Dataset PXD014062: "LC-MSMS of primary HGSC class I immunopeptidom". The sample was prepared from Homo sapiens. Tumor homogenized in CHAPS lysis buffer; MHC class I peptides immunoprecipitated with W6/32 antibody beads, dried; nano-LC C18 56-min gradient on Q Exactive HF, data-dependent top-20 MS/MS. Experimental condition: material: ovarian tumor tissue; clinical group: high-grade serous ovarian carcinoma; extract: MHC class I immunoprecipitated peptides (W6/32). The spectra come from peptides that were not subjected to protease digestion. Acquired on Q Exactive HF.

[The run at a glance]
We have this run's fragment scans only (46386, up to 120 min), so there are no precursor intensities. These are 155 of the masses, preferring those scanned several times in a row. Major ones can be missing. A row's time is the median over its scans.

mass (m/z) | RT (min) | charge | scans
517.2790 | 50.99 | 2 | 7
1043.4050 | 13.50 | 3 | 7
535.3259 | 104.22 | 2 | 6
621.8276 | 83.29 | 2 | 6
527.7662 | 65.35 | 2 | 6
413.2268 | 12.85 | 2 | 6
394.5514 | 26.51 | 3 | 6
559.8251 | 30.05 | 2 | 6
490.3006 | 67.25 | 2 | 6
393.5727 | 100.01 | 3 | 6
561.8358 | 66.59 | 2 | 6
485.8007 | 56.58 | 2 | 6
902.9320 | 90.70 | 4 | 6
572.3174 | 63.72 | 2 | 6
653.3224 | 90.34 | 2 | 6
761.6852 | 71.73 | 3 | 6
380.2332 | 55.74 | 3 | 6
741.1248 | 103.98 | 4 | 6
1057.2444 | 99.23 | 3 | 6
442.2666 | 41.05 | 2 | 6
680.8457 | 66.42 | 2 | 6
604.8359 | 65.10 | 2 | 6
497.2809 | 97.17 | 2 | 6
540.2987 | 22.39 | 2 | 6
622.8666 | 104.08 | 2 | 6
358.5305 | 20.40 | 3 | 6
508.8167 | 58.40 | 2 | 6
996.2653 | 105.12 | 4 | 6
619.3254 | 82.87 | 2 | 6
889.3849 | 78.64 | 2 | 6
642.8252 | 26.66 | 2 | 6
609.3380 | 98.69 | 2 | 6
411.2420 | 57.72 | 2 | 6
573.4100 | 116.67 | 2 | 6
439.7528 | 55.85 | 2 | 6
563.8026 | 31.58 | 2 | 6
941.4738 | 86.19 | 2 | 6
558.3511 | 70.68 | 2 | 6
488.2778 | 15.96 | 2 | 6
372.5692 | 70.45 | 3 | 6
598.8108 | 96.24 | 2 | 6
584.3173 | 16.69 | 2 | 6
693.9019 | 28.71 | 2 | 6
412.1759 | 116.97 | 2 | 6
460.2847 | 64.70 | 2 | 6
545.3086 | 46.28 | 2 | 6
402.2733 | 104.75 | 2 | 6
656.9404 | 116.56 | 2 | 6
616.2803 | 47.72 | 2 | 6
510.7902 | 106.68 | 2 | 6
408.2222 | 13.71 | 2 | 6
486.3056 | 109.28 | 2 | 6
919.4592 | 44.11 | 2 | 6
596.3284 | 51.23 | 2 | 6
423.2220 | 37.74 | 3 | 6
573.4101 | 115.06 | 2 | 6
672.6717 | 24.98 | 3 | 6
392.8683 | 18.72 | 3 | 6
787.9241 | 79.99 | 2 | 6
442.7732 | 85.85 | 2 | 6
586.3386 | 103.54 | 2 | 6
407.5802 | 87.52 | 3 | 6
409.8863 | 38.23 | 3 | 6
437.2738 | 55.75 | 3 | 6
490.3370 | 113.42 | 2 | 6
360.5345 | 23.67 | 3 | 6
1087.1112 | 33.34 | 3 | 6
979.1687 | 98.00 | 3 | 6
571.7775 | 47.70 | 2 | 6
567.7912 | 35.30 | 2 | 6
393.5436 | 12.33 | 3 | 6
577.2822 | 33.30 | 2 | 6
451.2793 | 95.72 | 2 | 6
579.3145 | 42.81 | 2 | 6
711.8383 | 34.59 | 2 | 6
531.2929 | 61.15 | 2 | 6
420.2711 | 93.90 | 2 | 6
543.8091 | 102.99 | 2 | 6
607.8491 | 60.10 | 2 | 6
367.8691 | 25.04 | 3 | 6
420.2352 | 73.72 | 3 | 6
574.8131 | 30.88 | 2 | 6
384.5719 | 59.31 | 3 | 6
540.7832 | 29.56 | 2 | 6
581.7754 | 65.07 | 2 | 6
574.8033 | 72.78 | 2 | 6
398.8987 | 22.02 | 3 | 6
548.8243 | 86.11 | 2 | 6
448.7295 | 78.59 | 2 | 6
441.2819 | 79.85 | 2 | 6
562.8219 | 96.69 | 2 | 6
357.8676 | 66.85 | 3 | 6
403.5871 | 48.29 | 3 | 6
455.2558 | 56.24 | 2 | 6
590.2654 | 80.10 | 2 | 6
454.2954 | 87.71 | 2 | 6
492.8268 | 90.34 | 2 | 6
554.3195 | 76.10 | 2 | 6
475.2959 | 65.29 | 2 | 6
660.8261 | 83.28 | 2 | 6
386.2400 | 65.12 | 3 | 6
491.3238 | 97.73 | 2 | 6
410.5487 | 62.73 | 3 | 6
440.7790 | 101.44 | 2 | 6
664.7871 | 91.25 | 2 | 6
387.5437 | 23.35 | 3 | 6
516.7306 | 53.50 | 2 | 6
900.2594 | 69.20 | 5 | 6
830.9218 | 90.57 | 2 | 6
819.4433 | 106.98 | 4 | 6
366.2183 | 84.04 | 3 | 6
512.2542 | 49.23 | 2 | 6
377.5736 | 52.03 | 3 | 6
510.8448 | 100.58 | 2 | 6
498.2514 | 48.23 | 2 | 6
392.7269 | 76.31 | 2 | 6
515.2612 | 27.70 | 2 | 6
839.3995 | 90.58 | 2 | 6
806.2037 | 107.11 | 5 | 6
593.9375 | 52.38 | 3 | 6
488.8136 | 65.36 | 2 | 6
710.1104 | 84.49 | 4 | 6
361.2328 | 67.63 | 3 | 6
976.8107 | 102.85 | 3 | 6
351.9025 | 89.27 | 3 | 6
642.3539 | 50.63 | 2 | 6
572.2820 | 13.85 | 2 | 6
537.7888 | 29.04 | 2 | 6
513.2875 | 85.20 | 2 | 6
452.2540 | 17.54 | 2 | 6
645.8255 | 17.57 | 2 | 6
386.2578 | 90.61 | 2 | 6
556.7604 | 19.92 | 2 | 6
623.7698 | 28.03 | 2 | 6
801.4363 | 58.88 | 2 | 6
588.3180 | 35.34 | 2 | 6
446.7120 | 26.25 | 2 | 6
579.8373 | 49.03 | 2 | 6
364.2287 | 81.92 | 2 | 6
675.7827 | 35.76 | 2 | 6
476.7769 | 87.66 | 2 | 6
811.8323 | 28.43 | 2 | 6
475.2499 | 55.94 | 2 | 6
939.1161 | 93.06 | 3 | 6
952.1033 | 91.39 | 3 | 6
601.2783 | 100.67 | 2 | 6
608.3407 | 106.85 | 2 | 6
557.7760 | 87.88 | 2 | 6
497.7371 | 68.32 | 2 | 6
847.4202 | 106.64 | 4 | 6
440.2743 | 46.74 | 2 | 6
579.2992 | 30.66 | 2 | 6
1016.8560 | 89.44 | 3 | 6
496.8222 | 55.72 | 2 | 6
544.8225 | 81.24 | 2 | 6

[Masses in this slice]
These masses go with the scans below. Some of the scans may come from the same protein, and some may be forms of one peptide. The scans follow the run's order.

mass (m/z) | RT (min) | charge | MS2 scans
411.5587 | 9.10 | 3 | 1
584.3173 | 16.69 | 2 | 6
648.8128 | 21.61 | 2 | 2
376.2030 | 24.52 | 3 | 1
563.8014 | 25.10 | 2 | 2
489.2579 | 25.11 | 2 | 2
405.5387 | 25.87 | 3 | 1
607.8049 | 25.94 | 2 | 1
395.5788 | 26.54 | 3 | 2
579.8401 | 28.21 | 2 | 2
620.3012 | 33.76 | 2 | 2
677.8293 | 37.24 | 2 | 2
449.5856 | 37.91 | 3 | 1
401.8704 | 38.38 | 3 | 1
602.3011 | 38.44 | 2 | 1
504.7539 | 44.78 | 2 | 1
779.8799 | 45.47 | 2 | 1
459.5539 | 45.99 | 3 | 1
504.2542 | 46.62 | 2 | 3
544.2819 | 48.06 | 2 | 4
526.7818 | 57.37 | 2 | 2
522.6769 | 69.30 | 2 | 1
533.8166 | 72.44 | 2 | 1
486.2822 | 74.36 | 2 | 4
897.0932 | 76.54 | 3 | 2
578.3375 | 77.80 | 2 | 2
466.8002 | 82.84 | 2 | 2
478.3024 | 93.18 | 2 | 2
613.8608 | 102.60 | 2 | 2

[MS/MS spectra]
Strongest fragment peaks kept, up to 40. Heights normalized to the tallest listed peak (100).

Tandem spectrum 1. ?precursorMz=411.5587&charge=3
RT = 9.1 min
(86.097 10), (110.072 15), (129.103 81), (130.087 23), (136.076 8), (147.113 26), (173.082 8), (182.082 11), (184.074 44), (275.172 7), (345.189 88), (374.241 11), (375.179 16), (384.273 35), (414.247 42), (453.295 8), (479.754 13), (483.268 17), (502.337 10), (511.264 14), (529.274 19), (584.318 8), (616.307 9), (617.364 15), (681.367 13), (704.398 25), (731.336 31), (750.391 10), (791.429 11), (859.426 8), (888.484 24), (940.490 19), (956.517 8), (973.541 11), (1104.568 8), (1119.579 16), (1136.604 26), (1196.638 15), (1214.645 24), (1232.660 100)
Best match: RTSPSSDKVQK
Confidence in the match: 99%
From: Vitamin K-dependent gamma-carboxylase (GGCX, P38435)
Peak labels: 129.103 (y1-H2O) | 130.087 (y1-NH3) | 147.113 (y1) | 275.172 (y2) | 345.189 (b3) | 374.241 (y3) | 479.754 (b9++) | 502.337 (y4) | 511.264 (b5-H2O) | 529.274 (b5) | 616.307 (b6) | 617.364 (y5) | 704.398 (y6) | 731.336 (b7) | 791.429 (y7) | 859.426 (b8) | 888.484 (y8) | 940.490 (b9-H2O) | 1232.660 (precursor)

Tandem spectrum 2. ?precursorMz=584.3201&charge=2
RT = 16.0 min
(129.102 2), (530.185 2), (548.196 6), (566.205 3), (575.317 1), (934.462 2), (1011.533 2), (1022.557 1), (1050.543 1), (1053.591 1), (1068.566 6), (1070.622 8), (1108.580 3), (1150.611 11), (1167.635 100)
Best match: RPANQRNNVV
Confidence in the match: 60%
From: Partitioning defective 6 homolog beta (PARD6B, Q9BYG5), if the peptide is right
Peak labels: 575.317 (precursor-H2O++) | 934.462 (b8-NH3) | 1011.533 (y9) | 1022.557 (a9) | 1050.543 (b9) | 1167.635 (precursor)

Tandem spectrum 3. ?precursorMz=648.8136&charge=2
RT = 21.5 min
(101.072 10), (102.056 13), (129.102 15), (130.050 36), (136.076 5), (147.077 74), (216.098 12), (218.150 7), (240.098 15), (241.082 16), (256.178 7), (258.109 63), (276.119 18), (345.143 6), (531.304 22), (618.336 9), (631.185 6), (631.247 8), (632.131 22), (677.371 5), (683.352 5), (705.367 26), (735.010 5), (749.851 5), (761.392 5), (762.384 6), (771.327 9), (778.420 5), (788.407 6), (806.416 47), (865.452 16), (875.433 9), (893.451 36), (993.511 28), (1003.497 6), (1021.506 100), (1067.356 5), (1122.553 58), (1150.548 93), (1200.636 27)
Best match: RVFQSSTSQEQ
Confidence in the match: 99%
From: Kinesin-1 heavy chain (KIF5B, P33176)
Peak labels: 101.072 (imm(Q)) | 102.056 (imm(E)) | 130.050 (y1-NH3) | 147.077 (y1) | 216.098 (internal-QS) | 256.178 (b2) | 258.109 (y2-H2O) | 276.119 (y2) | 345.143 (internal-SQE) | 531.304 (b4) | 618.336 (b5) | 677.371 (a6) | 705.367 (b6) | 778.420 (a7) | 788.407 (b7-H2O) | 806.416 (b7) | 865.452 (a8) | 875.433 (b8-H2O) | 893.451 (b8) | 993.511 (a9) | 1003.497 (b9-H2O) | 1021.506 (b9) | 1122.553 (a10) | 1150.548 (b10)

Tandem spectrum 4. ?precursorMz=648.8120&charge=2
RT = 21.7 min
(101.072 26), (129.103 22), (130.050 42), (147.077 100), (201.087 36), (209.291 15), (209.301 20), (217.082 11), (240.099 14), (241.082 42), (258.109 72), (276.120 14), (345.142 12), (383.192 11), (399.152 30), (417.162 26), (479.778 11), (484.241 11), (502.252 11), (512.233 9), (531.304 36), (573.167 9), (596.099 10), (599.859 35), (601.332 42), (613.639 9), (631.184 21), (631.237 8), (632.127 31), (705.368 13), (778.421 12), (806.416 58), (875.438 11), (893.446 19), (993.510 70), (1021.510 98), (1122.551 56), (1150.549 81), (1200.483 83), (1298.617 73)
The same precursor as scan 3 and at about the same time. The peaks in common include scan 3's b4, b6, b7, b8, b9, b10, y1 and y2.
Best match: RVFQSSTSQEQ
Confidence in the match: 99%
From: Kinesin-1 heavy chain (KIF5B, P33176)
Peak labels: 101.072 (imm(Q)) | 130.050 (y1-NH3) | 147.077 (y1) | 258.109 (y2-H2O) | 276.120 (y2) | 345.142 (internal-SQE) | 502.252 (b9-H2O++) | 531.304 (b4) | 705.368 (b6) | 778.421 (a7) | 806.416 (b7) | 875.438 (b8-H2O) | 893.446 (b8) | 993.510 (a9) | 1021.510 (b9) | 1122.551 (a10) | 1150.549 (b10)

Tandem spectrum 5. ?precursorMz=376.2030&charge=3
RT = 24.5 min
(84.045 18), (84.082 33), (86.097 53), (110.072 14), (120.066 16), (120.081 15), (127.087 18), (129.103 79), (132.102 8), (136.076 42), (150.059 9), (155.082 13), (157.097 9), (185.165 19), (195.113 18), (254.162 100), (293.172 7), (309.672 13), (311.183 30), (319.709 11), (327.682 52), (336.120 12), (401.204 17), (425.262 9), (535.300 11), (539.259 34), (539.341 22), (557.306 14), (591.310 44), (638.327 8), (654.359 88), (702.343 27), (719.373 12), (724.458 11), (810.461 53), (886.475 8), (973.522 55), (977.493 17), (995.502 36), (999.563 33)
Best match: RPGPQTRSDL
Confidence in the match: 99%
From: Protein arginine N-methyltransferase 5 (PRMT5, O14744)
Peak labels: 84.045 (imm(Q-NH3)) | 86.097 (imm(L/I)) | 132.102 (y1) | 254.162 (b2) | 293.172 (b3-H2O) | 311.183 (b3) | 591.310 (y5) | 702.343 (y6-NH3) | 719.373 (y6) | 977.493 (b9-H2O) | 995.502 (b9)

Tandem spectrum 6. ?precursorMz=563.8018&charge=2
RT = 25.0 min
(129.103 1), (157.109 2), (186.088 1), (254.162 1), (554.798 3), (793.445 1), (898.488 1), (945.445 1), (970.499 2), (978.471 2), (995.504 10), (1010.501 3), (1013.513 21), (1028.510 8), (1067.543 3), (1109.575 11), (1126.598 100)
Best match: RPGPQTRSDL
Confidence in the match: 90%
From: Protein arginine N-methyltransferase 5 (PRMT5, O14744)
Peak labels: 254.162 (b2) | 554.798 (precursor-H2O++) | 793.445 (b7) | 970.499 (y9) | 978.471 (b9-NH3) | 995.504 (b9) | 1126.598 (precursor)

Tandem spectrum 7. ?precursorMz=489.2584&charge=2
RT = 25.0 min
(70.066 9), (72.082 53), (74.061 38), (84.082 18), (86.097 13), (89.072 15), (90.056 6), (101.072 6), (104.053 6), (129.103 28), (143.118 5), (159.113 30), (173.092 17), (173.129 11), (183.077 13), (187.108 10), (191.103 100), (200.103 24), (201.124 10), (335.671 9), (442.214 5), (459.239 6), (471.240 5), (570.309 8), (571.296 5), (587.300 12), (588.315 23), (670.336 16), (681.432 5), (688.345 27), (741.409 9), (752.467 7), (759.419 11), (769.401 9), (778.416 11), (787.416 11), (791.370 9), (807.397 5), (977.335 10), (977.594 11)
Best match: AQKMQTVTA
Confidence in the match: 99%
From: Growth arrest and DNA damage-inducible protein GADD45 beta (GADD45B, O75293)
Peak labels: 72.082 (imm(V)) | 74.061 (imm(T)) | 84.082 (imm(K-NH3)) | 90.056 (y1) | 101.072 (imm(Q)) | 104.053 (imm(M)) | 173.092 (y2-H2O) | 173.129 (internal-TV-CO) | 183.077 (b2-NH3) | 191.103 (y2) | 200.103 (b2) | 201.124 (internal-TV) | 335.671 (b6-H2O++) | 442.214 (b4-NH3) | 459.239 (b4) | 587.300 (b5) | 670.336 (b6-H2O) | 688.345 (b6) | 759.419 (a7) | 769.401 (b7-H2O) | 778.416 (y7) | 787.416 (b7)

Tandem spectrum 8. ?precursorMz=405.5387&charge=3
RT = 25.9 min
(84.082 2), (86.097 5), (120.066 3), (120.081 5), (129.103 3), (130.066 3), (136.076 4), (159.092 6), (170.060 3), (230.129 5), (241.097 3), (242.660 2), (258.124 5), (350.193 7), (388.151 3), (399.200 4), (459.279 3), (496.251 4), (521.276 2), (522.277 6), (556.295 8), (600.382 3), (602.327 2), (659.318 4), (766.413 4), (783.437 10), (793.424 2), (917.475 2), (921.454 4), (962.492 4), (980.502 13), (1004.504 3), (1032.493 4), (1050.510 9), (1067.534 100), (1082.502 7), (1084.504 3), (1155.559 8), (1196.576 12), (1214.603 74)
Best match: RQRDYSRSF
Confidence in the match: 90%
From: FERM domain-containing protein 4B (FRMD4B, Q9Y2L6)
Peak labels: 120.081 (imm(F)) | 136.076 (imm(Y)) | 496.251 (y4) | 556.295 (b4) | 659.318 (y5) | 962.492 (b7) | 1032.493 (b8-NH3) | 1214.603 (precursor)

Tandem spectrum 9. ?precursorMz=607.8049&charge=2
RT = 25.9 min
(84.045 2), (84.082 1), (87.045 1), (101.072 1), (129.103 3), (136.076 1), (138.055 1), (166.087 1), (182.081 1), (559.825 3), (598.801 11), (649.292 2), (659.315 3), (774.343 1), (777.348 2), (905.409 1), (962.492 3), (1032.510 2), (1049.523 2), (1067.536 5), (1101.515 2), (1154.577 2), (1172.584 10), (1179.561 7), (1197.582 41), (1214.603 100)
Best match: RQRDYSRSF
Confidence in the match: 90%
From: FERM domain-containing protein 4B (FRMD4B, Q9Y2L6)
Peak labels: 84.045 (imm(Q-NH3)) | 101.072 (imm(Q)) | 136.076 (imm(Y)) | 166.087 (y1) | 598.801 (precursor-H2O++) | 659.315 (y5) | 774.343 (y6) | 962.492 (b7) | 1049.523 (b8) | 1214.603 (precursor)

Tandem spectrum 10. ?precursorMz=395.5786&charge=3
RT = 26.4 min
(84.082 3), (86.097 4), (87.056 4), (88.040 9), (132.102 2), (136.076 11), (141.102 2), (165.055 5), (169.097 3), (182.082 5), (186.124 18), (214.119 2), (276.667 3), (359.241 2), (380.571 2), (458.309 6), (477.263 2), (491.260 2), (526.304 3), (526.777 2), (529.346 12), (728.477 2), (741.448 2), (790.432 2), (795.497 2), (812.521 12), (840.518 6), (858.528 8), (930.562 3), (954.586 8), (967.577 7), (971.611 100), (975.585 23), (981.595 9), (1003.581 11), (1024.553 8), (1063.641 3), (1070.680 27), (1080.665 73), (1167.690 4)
Best match: NVSRAKAVRAL
Confidence in the match: 99%
From: Nascent polypeptide-associated complex subunit alpha, muscle-specific form (NACA, E9PAV3) (or a close relative)
Peak labels: 84.082 (imm(K-NH3)) | 86.097 (imm(L/I)) | 87.056 (a1) | 132.102 (y1) | 186.124 (a2) | 214.119 (b2) | 359.241 (y3) | 458.309 (y4) | 529.346 (y5) | 728.477 (y7) | 954.586 (y9-NH3) | 971.611 (y9) | 1070.680 (y10)

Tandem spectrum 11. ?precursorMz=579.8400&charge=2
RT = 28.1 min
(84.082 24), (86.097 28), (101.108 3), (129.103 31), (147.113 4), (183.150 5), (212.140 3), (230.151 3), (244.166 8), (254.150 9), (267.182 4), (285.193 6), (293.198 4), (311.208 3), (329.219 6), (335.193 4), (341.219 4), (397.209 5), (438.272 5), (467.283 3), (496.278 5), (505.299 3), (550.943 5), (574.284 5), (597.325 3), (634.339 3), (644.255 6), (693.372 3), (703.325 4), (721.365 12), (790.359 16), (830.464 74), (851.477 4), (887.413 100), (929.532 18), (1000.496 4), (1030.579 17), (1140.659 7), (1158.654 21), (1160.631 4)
Best match: KTVPVEAVTSK
Confidence in the match: 99%
From: Src substrate cortactin (CTTN, Q14247)
Peak labels: 84.082 (imm(K-NH3)) | 101.108 (a1) | 129.103 (y1-H2O) | 147.113 (y1) | 212.140 (b2-H2O) | 230.151 (b2) | 311.208 (b3-H2O) | 329.219 (b3) | 335.193 (y3) | 397.209 (internal-PVEA) | 496.278 (internal-PVEAV) | 505.299 (y5) | 597.325 (internal-PVEAVT) | 634.339 (y6) | 830.464 (y8) | 929.532 (y9) | 1030.579 (y10)

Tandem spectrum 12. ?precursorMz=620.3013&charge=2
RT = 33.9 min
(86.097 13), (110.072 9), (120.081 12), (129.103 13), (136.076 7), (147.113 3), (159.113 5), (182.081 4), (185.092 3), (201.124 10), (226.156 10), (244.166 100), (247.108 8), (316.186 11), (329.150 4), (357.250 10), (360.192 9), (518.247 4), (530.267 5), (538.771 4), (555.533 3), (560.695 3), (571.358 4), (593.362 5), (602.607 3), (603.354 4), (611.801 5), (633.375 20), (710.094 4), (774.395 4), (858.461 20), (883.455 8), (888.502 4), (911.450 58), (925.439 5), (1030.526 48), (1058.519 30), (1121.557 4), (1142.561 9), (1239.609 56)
Best match: TQKRMEHFY
Confidence in the match: 90%
From: E3 ubiquitin-protein ligase RNF213 (RNF213, Q63HN8)
Peak labels: 110.072 (imm(H)) | 120.081 (imm(F)) | 136.076 (imm(Y)) | 182.081 (y1) | 329.150 (y2) | 774.395 (b6) | 883.455 (a7) | 911.450 (b7) | 1030.526 (a8) | 1058.519 (b8)

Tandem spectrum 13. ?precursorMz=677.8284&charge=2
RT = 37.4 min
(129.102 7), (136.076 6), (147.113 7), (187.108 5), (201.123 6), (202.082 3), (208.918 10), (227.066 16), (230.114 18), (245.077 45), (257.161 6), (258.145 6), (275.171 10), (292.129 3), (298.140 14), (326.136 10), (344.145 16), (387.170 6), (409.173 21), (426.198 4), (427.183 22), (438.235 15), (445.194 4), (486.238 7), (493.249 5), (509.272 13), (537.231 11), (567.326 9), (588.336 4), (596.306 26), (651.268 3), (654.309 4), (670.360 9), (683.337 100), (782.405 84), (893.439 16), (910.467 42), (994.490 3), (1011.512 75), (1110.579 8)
Best match: EDVTQVSSAYQK
Confidence in the match: 99%
From: Src substrate cortactin (CTTN, Q14247)
Peak labels: 129.102 (y1-H2O) | 136.076 (imm(Y)) | 147.113 (y1) | 187.108 (internal-VS) | 201.123 (internal-VT) | 227.066 (b2-H2O) | 230.114 (internal-TQ) | 245.077 (b2) | 257.161 (y2-H2O) | 258.145 (y2-NH3) | 275.171 (y2) | 292.129 (internal-YQ) | 326.136 (b3-H2O) | 344.145 (b3) | 409.173 (internal-SSAY) | 427.183 (b4-H2O) | 438.235 (y3) | 445.194 (b4) | 509.272 (y4) | 596.306 (y5) | 654.309 (b6-H2O) | 683.337 (y6) | 782.405 (y7) | 893.439 (y8-NH3) | 910.467 (y8) | 994.490 (y9-NH3) | 1011.512 (y9) | 1110.579 (y10)

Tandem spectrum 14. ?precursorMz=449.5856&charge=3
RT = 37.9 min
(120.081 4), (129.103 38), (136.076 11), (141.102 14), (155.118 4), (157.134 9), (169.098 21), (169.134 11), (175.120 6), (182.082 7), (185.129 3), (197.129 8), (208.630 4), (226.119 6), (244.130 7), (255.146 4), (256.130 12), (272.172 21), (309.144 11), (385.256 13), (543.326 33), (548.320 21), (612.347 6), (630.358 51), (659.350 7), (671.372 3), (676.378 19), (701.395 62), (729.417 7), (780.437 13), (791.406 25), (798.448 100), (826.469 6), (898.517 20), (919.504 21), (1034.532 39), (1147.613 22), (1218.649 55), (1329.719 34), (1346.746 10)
Best match: KALDKDQYLPR
Confidence in the match: 99%
From: E3 ubiquitin-protein ligase RNF213 (RNF213, Q63HN8)
Peak labels: 136.076 (imm(Y)) | 175.120 (y1) | 255.146 (y2-NH3) | 272.172 (y2) | 385.256 (y3) | 548.320 (y4) | 659.350 (y5-NH3) | 671.372 (b6) | 676.378 (y5) | 791.406 (y6) | 919.504 (y7) | 1034.532 (y8) | 1147.613 (y9) | 1218.649 (y10) | 1346.746 (precursor)

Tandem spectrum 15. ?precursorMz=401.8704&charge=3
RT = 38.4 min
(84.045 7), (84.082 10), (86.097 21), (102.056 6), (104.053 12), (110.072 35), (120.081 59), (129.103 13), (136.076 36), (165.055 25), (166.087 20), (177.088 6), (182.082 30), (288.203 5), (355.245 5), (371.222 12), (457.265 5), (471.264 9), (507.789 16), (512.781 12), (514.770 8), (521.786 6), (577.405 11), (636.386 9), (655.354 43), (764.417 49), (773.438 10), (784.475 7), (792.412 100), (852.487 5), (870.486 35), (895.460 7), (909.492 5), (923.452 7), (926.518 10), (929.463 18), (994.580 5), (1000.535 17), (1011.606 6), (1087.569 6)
Best match: RVVEGNHMVY
Confidence in the match: 99%
From: Cytohesin-2 (CYTH2, Q99418)
Peak labels: 84.045 (imm(E-H2O)) | 102.056 (imm(E)) | 104.053 (imm(M)) | 110.072 (imm(H)) | 136.076 (imm(Y)) | 182.082 (y1) | 355.245 (b3) | 655.354 (b6) | 764.417 (a7) | 792.412 (b7) | 895.460 (a8) | 923.452 (b8)

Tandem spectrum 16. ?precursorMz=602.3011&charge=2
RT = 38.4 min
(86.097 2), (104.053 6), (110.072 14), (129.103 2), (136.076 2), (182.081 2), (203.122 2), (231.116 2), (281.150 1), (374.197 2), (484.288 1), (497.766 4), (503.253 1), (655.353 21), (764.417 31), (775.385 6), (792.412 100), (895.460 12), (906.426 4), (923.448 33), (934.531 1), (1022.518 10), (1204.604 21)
The same neutral mass as scan 15, at another charge and at about the same time. Shared peaks include scan 15's b6, b7, b8 and y1.
Best match: RVVEGNHMVY
Confidence in the match: 99%
From: Cytohesin-2 (CYTH2, Q99418)
Peak labels: 104.053 (imm(M)) | 110.072 (imm(H)) | 136.076 (imm(Y)) | 182.081 (y1) | 203.122 (internal-MV-CO) | 231.116 (internal-MV) | 281.150 (y2) | 484.288 (b4) | 503.253 (b9-NH3++) | 655.353 (b6) | 764.417 (a7) | 775.385 (b7-NH3) | 792.412 (b7) | 895.460 (a8) | 906.426 (b8-NH3) | 923.448 (b8) | 1022.518 (b9)

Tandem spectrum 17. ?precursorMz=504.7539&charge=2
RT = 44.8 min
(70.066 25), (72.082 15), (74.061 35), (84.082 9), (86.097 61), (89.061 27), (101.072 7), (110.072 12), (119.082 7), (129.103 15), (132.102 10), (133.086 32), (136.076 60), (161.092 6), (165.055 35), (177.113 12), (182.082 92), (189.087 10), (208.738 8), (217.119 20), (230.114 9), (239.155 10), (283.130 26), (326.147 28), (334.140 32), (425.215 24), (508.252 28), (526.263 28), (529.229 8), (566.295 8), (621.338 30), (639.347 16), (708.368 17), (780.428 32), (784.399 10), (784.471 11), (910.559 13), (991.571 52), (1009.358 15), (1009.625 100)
Best match: STHVTISTY
Confidence in the match: 99%
From: Ribosomal oxygenase 2 (RIOX2, Q8IUF8)
Peak labels: 72.082 (imm(V)) | 74.061 (imm(T)) | 86.097 (imm(L/I)) | 110.072 (imm(H)) | 136.076 (imm(Y)) | 161.092 (a2) | 182.082 (y1) | 189.087 (b2) | 283.130 (y2) | 326.147 (b3) | 425.215 (b4) | 508.252 (b5-H2O) | 526.263 (b5) | 621.338 (b6-H2O) | 639.347 (b6) | 708.368 (b7-H2O)

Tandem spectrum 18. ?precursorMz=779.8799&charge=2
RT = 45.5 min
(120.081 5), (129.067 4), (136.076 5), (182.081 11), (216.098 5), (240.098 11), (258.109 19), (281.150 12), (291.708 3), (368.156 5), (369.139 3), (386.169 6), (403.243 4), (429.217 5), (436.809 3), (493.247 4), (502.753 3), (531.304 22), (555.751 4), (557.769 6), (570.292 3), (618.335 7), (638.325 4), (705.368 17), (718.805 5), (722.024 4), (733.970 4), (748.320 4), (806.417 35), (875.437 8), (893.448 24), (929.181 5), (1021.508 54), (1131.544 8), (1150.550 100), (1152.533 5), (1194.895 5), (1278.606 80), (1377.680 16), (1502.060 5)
Relative to scan 3, the neutral mass is about 262.13 Da heavier. Recurring here: that scan's b4, b5, b6, b7, b8, b9 and b10.
Best match: RVFQSSTSQEQVY
Confidence in the match: 99%
From: Kinesin-1 heavy chain (KIF5B, P33176)
Peak labels: 120.081 (imm(F)) | 136.076 (imm(Y)) | 182.081 (y1) | 216.098 (internal-QS) | 240.098 (internal-QE-H2O) | 258.109 (internal-QE) | 281.150 (y2) | 368.156 (internal-QEQ-H2O) | 386.169 (internal-QEQ) | 403.243 (b3) | 531.304 (b4) | 618.335 (b5) | 705.368 (b6) | 806.417 (b7) | 875.437 (b8-H2O) | 893.448 (b8) | 1021.508 (b9) | 1150.550 (b10) | 1278.606 (b11) | 1377.680 (b12)

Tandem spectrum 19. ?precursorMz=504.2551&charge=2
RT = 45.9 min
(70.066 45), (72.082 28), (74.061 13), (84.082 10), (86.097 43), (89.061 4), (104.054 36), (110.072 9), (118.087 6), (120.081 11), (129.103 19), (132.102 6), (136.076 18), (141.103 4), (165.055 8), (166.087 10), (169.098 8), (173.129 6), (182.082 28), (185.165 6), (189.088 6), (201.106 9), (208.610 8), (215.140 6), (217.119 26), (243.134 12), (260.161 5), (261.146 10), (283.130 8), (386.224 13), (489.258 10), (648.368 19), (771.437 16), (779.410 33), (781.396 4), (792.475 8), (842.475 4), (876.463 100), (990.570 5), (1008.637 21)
Best match: MPMSRVSTV
Confidence in the match: 98%
From: Armadillo repeat-containing X-linked protein 5 (ARMCX5, Q6P1M9)
Peak labels: 70.066 (imm(P)) | 72.082 (imm(V)) | 74.061 (imm(T)) | 104.054 (imm(M)) | 118.087 (y1) | 189.088 (internal-ST) | 201.106 (a2) | 648.368 (y6) | 779.410 (y7) | 876.463 (y8)

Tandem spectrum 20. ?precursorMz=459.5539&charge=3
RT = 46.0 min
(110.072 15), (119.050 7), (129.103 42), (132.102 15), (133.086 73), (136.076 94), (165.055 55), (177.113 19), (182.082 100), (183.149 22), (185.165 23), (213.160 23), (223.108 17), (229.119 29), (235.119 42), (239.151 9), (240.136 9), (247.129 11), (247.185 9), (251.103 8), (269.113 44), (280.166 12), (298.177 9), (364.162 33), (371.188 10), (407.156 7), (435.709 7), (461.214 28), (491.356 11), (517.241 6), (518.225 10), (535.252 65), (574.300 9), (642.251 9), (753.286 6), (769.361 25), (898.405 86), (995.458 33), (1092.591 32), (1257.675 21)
Best match: KQYDPHEPISY
Confidence in the match: 99%
From: Diacylglycerol kinase gamma (DGKG, P49619)
Peak labels: 110.072 (imm(H)) | 136.076 (imm(Y)) | 182.082 (y1) | 235.119 (internal-PH) | 239.151 (b2-H2O) | 240.136 (b2-NH3) | 251.103 (y2-H2O) | 269.113 (y2) | 280.166 (internal-PIS-H2O) | 298.177 (internal-PIS) | 364.162 (internal-PHE) | 407.156 (internal-QYD) | 461.214 (internal-PHEP) | 517.241 (b4-H2O) | 518.225 (b4-NH3) | 535.252 (b4) | 574.300 (internal-PHEPI) | 769.361 (b6) | 898.405 (b7) | 995.458 (b8)

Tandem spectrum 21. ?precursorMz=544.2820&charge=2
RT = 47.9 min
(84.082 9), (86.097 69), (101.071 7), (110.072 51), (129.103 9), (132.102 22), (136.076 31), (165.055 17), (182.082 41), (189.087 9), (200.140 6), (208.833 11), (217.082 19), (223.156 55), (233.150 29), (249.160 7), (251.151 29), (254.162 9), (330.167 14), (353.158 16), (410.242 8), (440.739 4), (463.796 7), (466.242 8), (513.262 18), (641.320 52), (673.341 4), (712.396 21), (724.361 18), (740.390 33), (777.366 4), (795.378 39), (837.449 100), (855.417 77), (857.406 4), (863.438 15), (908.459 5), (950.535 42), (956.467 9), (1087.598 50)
Best match: RPMQQVDTL
Confidence in the match: 99%
From: F-box only protein 38 (FBXO38, Q6PIJ6)
Peak labels: 86.097 (imm(L/I)) | 101.071 (imm(Q)) | 132.102 (y1) | 233.150 (y2) | 254.162 (b2) | 330.167 (y3-H2O) | 513.262 (b4) | 641.320 (b5) | 712.396 (a6) | 740.390 (b6) | 855.417 (b7) | 956.467 (b8)

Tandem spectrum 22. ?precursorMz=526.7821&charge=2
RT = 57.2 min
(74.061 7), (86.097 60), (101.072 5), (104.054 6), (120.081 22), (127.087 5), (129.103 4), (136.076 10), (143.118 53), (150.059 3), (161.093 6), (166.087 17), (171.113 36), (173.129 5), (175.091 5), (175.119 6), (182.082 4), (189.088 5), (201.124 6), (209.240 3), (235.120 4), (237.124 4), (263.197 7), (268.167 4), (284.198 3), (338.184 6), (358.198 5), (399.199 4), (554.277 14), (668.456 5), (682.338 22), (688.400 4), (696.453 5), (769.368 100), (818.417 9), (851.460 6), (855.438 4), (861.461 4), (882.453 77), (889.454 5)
Best match: AVISQCIYR
Confidence in the match: 99%
From: ATPase family AAA domain-containing protein 2 (ATAD2, Q6PL18)
Peak labels: 86.097 (imm(L/I)) | 101.072 (imm(Q)) | 136.076 (imm(Y)) | 143.118 (a2) | 171.113 (b2) | 173.129 (internal-IS-CO) | 175.119 (y1) | 201.124 (internal-IS) | 284.198 (b3) | 338.184 (y2) | 554.277 (y4) | 682.338 (y5) | 769.368 (y6) | 882.453 (y7)

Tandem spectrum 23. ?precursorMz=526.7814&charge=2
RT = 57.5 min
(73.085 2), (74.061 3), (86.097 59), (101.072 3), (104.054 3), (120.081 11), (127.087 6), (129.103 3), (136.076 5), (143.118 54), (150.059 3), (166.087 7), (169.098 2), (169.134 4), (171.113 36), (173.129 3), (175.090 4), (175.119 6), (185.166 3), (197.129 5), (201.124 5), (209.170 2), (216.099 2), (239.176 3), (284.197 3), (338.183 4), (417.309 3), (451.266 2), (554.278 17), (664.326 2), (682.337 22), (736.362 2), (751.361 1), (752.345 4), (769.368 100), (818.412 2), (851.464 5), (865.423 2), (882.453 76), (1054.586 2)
The same precursor as scan 22 and at about the same time. Shared peaks include scan 22's b2, b3, y1, y2, y4, y5, y6 and y7.
Best match: AVISQCIYR
Confidence in the match: 99%
From: ATPase family AAA domain-containing protein 2 (ATAD2, Q6PL18)
Peak labels: 86.097 (imm(L/I)) | 101.072 (imm(Q)) | 136.076 (imm(Y)) | 143.118 (a2) | 171.113 (b2) | 173.129 (internal-IS-CO) | 175.119 (y1) | 201.124 (internal-IS) | 216.099 (internal-SQ) | 284.197 (b3) | 338.183 (y2) | 451.266 (y3) | 554.278 (y4) | 682.337 (y5) | 751.361 (y6-H2O) | 752.345 (y6-NH3) | 769.368 (y6) | 865.423 (y7-NH3) | 882.453 (y7)

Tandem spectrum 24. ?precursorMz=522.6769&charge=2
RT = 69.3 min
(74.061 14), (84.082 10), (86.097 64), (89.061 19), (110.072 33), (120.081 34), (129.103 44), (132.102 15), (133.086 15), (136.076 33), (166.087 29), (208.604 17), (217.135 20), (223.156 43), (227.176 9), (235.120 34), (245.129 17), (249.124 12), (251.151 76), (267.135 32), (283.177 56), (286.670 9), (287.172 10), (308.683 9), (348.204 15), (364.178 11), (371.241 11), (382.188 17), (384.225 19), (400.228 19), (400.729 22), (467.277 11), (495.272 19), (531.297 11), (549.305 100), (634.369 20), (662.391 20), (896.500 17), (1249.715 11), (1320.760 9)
Best match: unknown
Some peaks fit a peptide that may have been co-isolated: FPHLPGKTF (2+, m/z 522.29): 166.087 (y1) | 245.129 (b2) | 267.135 (y2) | 382.188 (b3) | 495.272 (b4) | 549.305 (y5) | 662.391 (y6) | 896.500 (y8)

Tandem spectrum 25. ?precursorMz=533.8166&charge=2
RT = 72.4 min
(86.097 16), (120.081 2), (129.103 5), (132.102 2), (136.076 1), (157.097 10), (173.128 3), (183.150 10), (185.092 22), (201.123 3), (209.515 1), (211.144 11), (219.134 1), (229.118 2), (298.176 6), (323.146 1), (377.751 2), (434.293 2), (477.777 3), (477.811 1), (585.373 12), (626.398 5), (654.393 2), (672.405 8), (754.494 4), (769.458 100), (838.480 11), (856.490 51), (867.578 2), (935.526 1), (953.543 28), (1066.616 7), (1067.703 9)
Best match: LPSPSPRISL
Confidence in the match: 99%
From: SH3KBP1-binding protein 1 (SHKBP1, Q8TBC3)
Peak labels: 86.097 (imm(L/I)) | 132.102 (y1) | 157.097 (internal-PS-CO) | 183.150 (a2) | 185.092 (internal-PS) | 201.123 (y2-H2O) | 211.144 (b2) | 219.134 (y2) | 298.176 (b3) | 585.373 (y5) | 654.393 (y6-H2O) | 672.405 (y6) | 769.458 (y7) | 838.480 (y8-H2O) | 856.490 (y8) | 935.526 (b9) | 953.543 (y9)

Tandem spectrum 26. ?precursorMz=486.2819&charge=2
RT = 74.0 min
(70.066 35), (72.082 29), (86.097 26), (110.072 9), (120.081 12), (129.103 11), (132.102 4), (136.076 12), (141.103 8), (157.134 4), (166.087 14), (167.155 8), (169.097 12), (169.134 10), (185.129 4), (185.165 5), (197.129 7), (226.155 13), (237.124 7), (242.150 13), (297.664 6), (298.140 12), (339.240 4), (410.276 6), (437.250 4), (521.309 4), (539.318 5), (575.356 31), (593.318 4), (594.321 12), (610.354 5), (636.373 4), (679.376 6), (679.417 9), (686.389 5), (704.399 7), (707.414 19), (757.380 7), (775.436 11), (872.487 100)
Best match: VPATVAAFPV
Confidence in the match: 90%
Other contenders: VPAEPKLAF - 5%
From: Nascent polypeptide-associated complex subunit alpha, muscle-specific form (NACA, E9PAV3)
Peak labels (best match): 70.066 (imm(P)) | 72.082 (imm(V)) | 120.081 (imm(F)) | 141.103 (internal-PA-CO) | 169.097 (internal-PA) | 169.134 (a2) | 197.129 (b2) | 242.150 (internal-VAA) | 521.309 (b6-H2O) | 539.318 (b6) | 610.354 (b7) | 686.389 (y7-H2O) | 704.399 (y7) | 775.436 (y8) | 872.487 (y9)

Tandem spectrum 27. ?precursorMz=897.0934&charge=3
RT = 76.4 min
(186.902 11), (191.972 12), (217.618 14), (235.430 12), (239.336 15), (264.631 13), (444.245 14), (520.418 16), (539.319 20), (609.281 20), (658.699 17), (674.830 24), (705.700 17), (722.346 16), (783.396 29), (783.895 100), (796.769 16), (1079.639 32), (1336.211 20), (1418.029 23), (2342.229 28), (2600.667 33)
Best match: no reliable match

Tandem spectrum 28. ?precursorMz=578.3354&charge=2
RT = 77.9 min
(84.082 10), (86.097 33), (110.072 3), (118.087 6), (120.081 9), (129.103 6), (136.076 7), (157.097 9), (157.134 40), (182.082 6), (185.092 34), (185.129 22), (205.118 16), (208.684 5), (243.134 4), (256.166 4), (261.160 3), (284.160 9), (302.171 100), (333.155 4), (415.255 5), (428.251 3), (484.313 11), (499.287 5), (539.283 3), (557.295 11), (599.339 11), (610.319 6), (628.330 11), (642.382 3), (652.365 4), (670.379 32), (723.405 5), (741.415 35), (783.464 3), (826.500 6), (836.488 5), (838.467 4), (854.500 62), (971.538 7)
Best match: ALADKELLPSV
Confidence in the match: 99%
From: Ferroptosis suppressor protein 1 (AIFM2, Q9BRQ8)
Peak labels: 84.082 (imm(K-NH3)) | 86.097 (imm(L/I)) | 118.087 (y1) | 157.097 (internal-PS-CO) | 157.134 (a2) | 185.092 (internal-PS) | 185.129 (b2) | 205.118 (y2) | 243.134 (internal-EL) | 256.166 (b3) | 284.160 (y3-H2O) | 302.171 (y3) | 415.255 (y4) | 428.251 (internal-LADK) | 484.313 (internal-KELL) | 499.287 (b5) | 610.319 (b6-H2O) | 628.330 (b6) | 723.405 (b7-H2O) | 741.415 (b7) | 826.500 (a8) | 836.488 (b8-H2O) | 854.500 (b8) | 971.538 (y9)

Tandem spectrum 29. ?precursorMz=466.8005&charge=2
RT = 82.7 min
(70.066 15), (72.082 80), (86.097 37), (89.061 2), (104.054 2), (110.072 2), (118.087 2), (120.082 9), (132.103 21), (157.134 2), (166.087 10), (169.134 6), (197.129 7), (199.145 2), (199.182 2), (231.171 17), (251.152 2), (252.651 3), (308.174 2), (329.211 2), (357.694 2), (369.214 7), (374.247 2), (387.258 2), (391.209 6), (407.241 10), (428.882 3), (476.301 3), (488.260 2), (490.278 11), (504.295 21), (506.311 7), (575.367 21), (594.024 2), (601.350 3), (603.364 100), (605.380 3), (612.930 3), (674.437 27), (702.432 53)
Best match: VPVGHLVVL
Confidence in the match: 80%
From: Wolframin (WFS1, O76024), if the peptide is right
Peak labels: 70.066 (imm(P)) | 72.082 (imm(V)) | 86.097 (imm(L/I)) | 110.072 (imm(H)) | 132.103 (y1) | 169.134 (a2) | 197.129 (b2) | 199.145 (internal-VV) | 231.171 (y2) | 251.152 (internal-HL) | 308.174 (internal-GHL) | 391.209 (internal-PVGH) | 407.241 (internal-VGHL) | 490.278 (b5) | 504.295 (internal-PVGHL) | 575.367 (a6) | 603.364 (b6) | 674.437 (a7) | 702.432 (b7)

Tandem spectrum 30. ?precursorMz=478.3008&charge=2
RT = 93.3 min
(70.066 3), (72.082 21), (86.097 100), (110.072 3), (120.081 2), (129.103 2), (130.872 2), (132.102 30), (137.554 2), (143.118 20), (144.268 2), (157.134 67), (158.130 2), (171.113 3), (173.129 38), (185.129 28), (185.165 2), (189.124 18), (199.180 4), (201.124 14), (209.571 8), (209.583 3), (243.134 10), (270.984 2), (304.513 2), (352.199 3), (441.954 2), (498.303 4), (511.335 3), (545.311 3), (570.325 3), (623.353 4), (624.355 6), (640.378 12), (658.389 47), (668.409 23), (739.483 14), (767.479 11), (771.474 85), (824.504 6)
Best match: LALLWAVGL
Confidence in the match: 50%
Other contenders: ALLGELARL - 30%; ALLGRLAEL - 10%; LALIEQRI - 5%
From: Semaphorin-3B (SEMA3B, Q13214), if the peptide is right
Peak labels (best match): 72.082 (imm(V)) | 86.097 (imm(L/I)) | 132.102 (y1) | 157.134 (a2) | 171.113 (y2-H2O) | 185.129 (b2) | 189.124 (y2) | 545.311 (y5) | 658.389 (y6) | 668.409 (b6) | 739.483 (a7) | 767.479 (b7) | 771.474 (y7) | 824.504 (b8)

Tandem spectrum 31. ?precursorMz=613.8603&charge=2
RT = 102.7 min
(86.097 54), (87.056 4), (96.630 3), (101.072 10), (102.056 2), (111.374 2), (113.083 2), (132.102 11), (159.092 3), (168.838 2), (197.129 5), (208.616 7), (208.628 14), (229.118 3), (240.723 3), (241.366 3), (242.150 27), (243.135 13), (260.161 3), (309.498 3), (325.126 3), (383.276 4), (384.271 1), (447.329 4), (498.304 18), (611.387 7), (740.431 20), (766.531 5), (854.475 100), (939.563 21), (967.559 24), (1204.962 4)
Best match: RLLDLENIQI
Confidence in the match: 98%
From: Engulfment and cell motility protein 1 (ELMO1, Q92556) (or a close relative)
Peak labels: 86.097 (imm(L/I)) | 87.056 (imm(N)) | 101.072 (imm(Q)) | 102.056 (imm(E)) | 132.102 (y1) | 229.118 (internal-LD) | 242.150 (y2-H2O) | 243.135 (y2-NH3) | 260.161 (y2) | 383.276 (b3) | 498.304 (b4) | 611.387 (b5) | 740.431 (b6) | 854.475 (b7) | 939.563 (a8) | 967.559 (b8)

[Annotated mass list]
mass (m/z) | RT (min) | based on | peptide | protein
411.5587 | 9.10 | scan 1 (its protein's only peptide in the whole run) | RTSPSSDKVQK | GGCX (rests on one peptide)
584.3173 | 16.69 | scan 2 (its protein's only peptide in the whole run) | RPANQRNNVV (uncertain) | PARD6B, if the peptide is right (rests on one peptide)
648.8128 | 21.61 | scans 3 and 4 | RVFQSSTSQEQ | KIF5B
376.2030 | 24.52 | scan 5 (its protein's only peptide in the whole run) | RPGPQTRSDL | PRMT5 (rests on one peptide)
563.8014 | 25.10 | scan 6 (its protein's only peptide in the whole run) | RPGPQTRSDL | PRMT5 (rests on one peptide)
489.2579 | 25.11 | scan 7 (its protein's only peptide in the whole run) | AQKMQTVTA | GADD45B (rests on one peptide)
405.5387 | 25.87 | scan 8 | RQRDYSRSF | FRMD4B
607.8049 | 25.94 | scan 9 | RQRDYSRSF | FRMD4B
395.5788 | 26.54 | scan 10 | NVSRAKAVRAL | NACA (or a close relative)
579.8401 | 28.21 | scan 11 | KTVPVEAVTSK | CTTN
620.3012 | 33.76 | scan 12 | TQKRMEHFY | RNF213
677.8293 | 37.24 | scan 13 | EDVTQVSSAYQK | CTTN
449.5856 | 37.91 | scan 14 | KALDKDQYLPR | RNF213
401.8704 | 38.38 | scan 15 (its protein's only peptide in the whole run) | RVVEGNHMVY | CYTH2 (rests on one peptide)
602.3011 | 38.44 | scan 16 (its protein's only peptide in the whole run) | RVVEGNHMVY | CYTH2 (rests on one peptide)
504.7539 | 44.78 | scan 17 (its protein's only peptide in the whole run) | STHVTISTY | RIOX2 (rests on one peptide)
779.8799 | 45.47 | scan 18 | RVFQSSTSQEQVY | KIF5B
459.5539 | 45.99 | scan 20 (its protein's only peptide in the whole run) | KQYDPHEPISY | DGKG (rests on one peptide)
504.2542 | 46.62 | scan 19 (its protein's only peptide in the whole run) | MPMSRVSTV | ARMCX5 (rests on one peptide)
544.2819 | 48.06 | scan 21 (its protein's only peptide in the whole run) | RPMQQVDTL | FBXO38 (rests on one peptide)
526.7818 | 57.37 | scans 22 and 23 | AVISQCIYR | ATAD2
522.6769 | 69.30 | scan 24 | unassigned | -
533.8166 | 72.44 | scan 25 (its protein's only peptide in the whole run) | LPSPSPRISL | SHKBP1 (rests on one peptide)
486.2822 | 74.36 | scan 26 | VPATVAAFPV | NACA
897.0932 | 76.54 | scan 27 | unassigned | -
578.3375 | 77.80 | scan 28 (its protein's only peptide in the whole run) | ALADKELLPSV | AIFM2 (rests on one peptide)
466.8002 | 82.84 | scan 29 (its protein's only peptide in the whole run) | VPVGHLVVL (uncertain) | WFS1, if the peptide is right (rests on one peptide)
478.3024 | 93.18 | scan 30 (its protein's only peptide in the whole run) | LALLWAVGL (only a guess) | SEMA3B, if the peptide is right (rests on one peptide)
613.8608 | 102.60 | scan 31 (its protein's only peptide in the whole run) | RLLDLENIQI | ELMO1 (or a close relative) (rests on one peptide)

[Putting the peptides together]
- Scans 3, 4 and 18: 2 peptides of Kinesin-1 heavy chain (KIF5B, P33176). These scans cover residues 50-62 of its 963 residues.
- Scans 10 and 26: 2 peptides of Nascent polypeptide-associated complex subunit alpha, muscle-specific form (NACA, E9PAV3). These scans cover residues 367-376 and 2052-2062 of its 2078 residues. 1 of the peptides could also come from a close relative.
- Scans 11 and 13: 2 peptides of Src substrate cortactin (CTTN, Q14247). These scans cover residues 325-346 of its 550 residues.
- Scans 12 and 14: 2 peptides of E3 ubiquitin-protein ligase RNF213 (RNF213, Q63HN8). These scans cover residues 1497-1507 and 1692-1700 of its 5207 residues.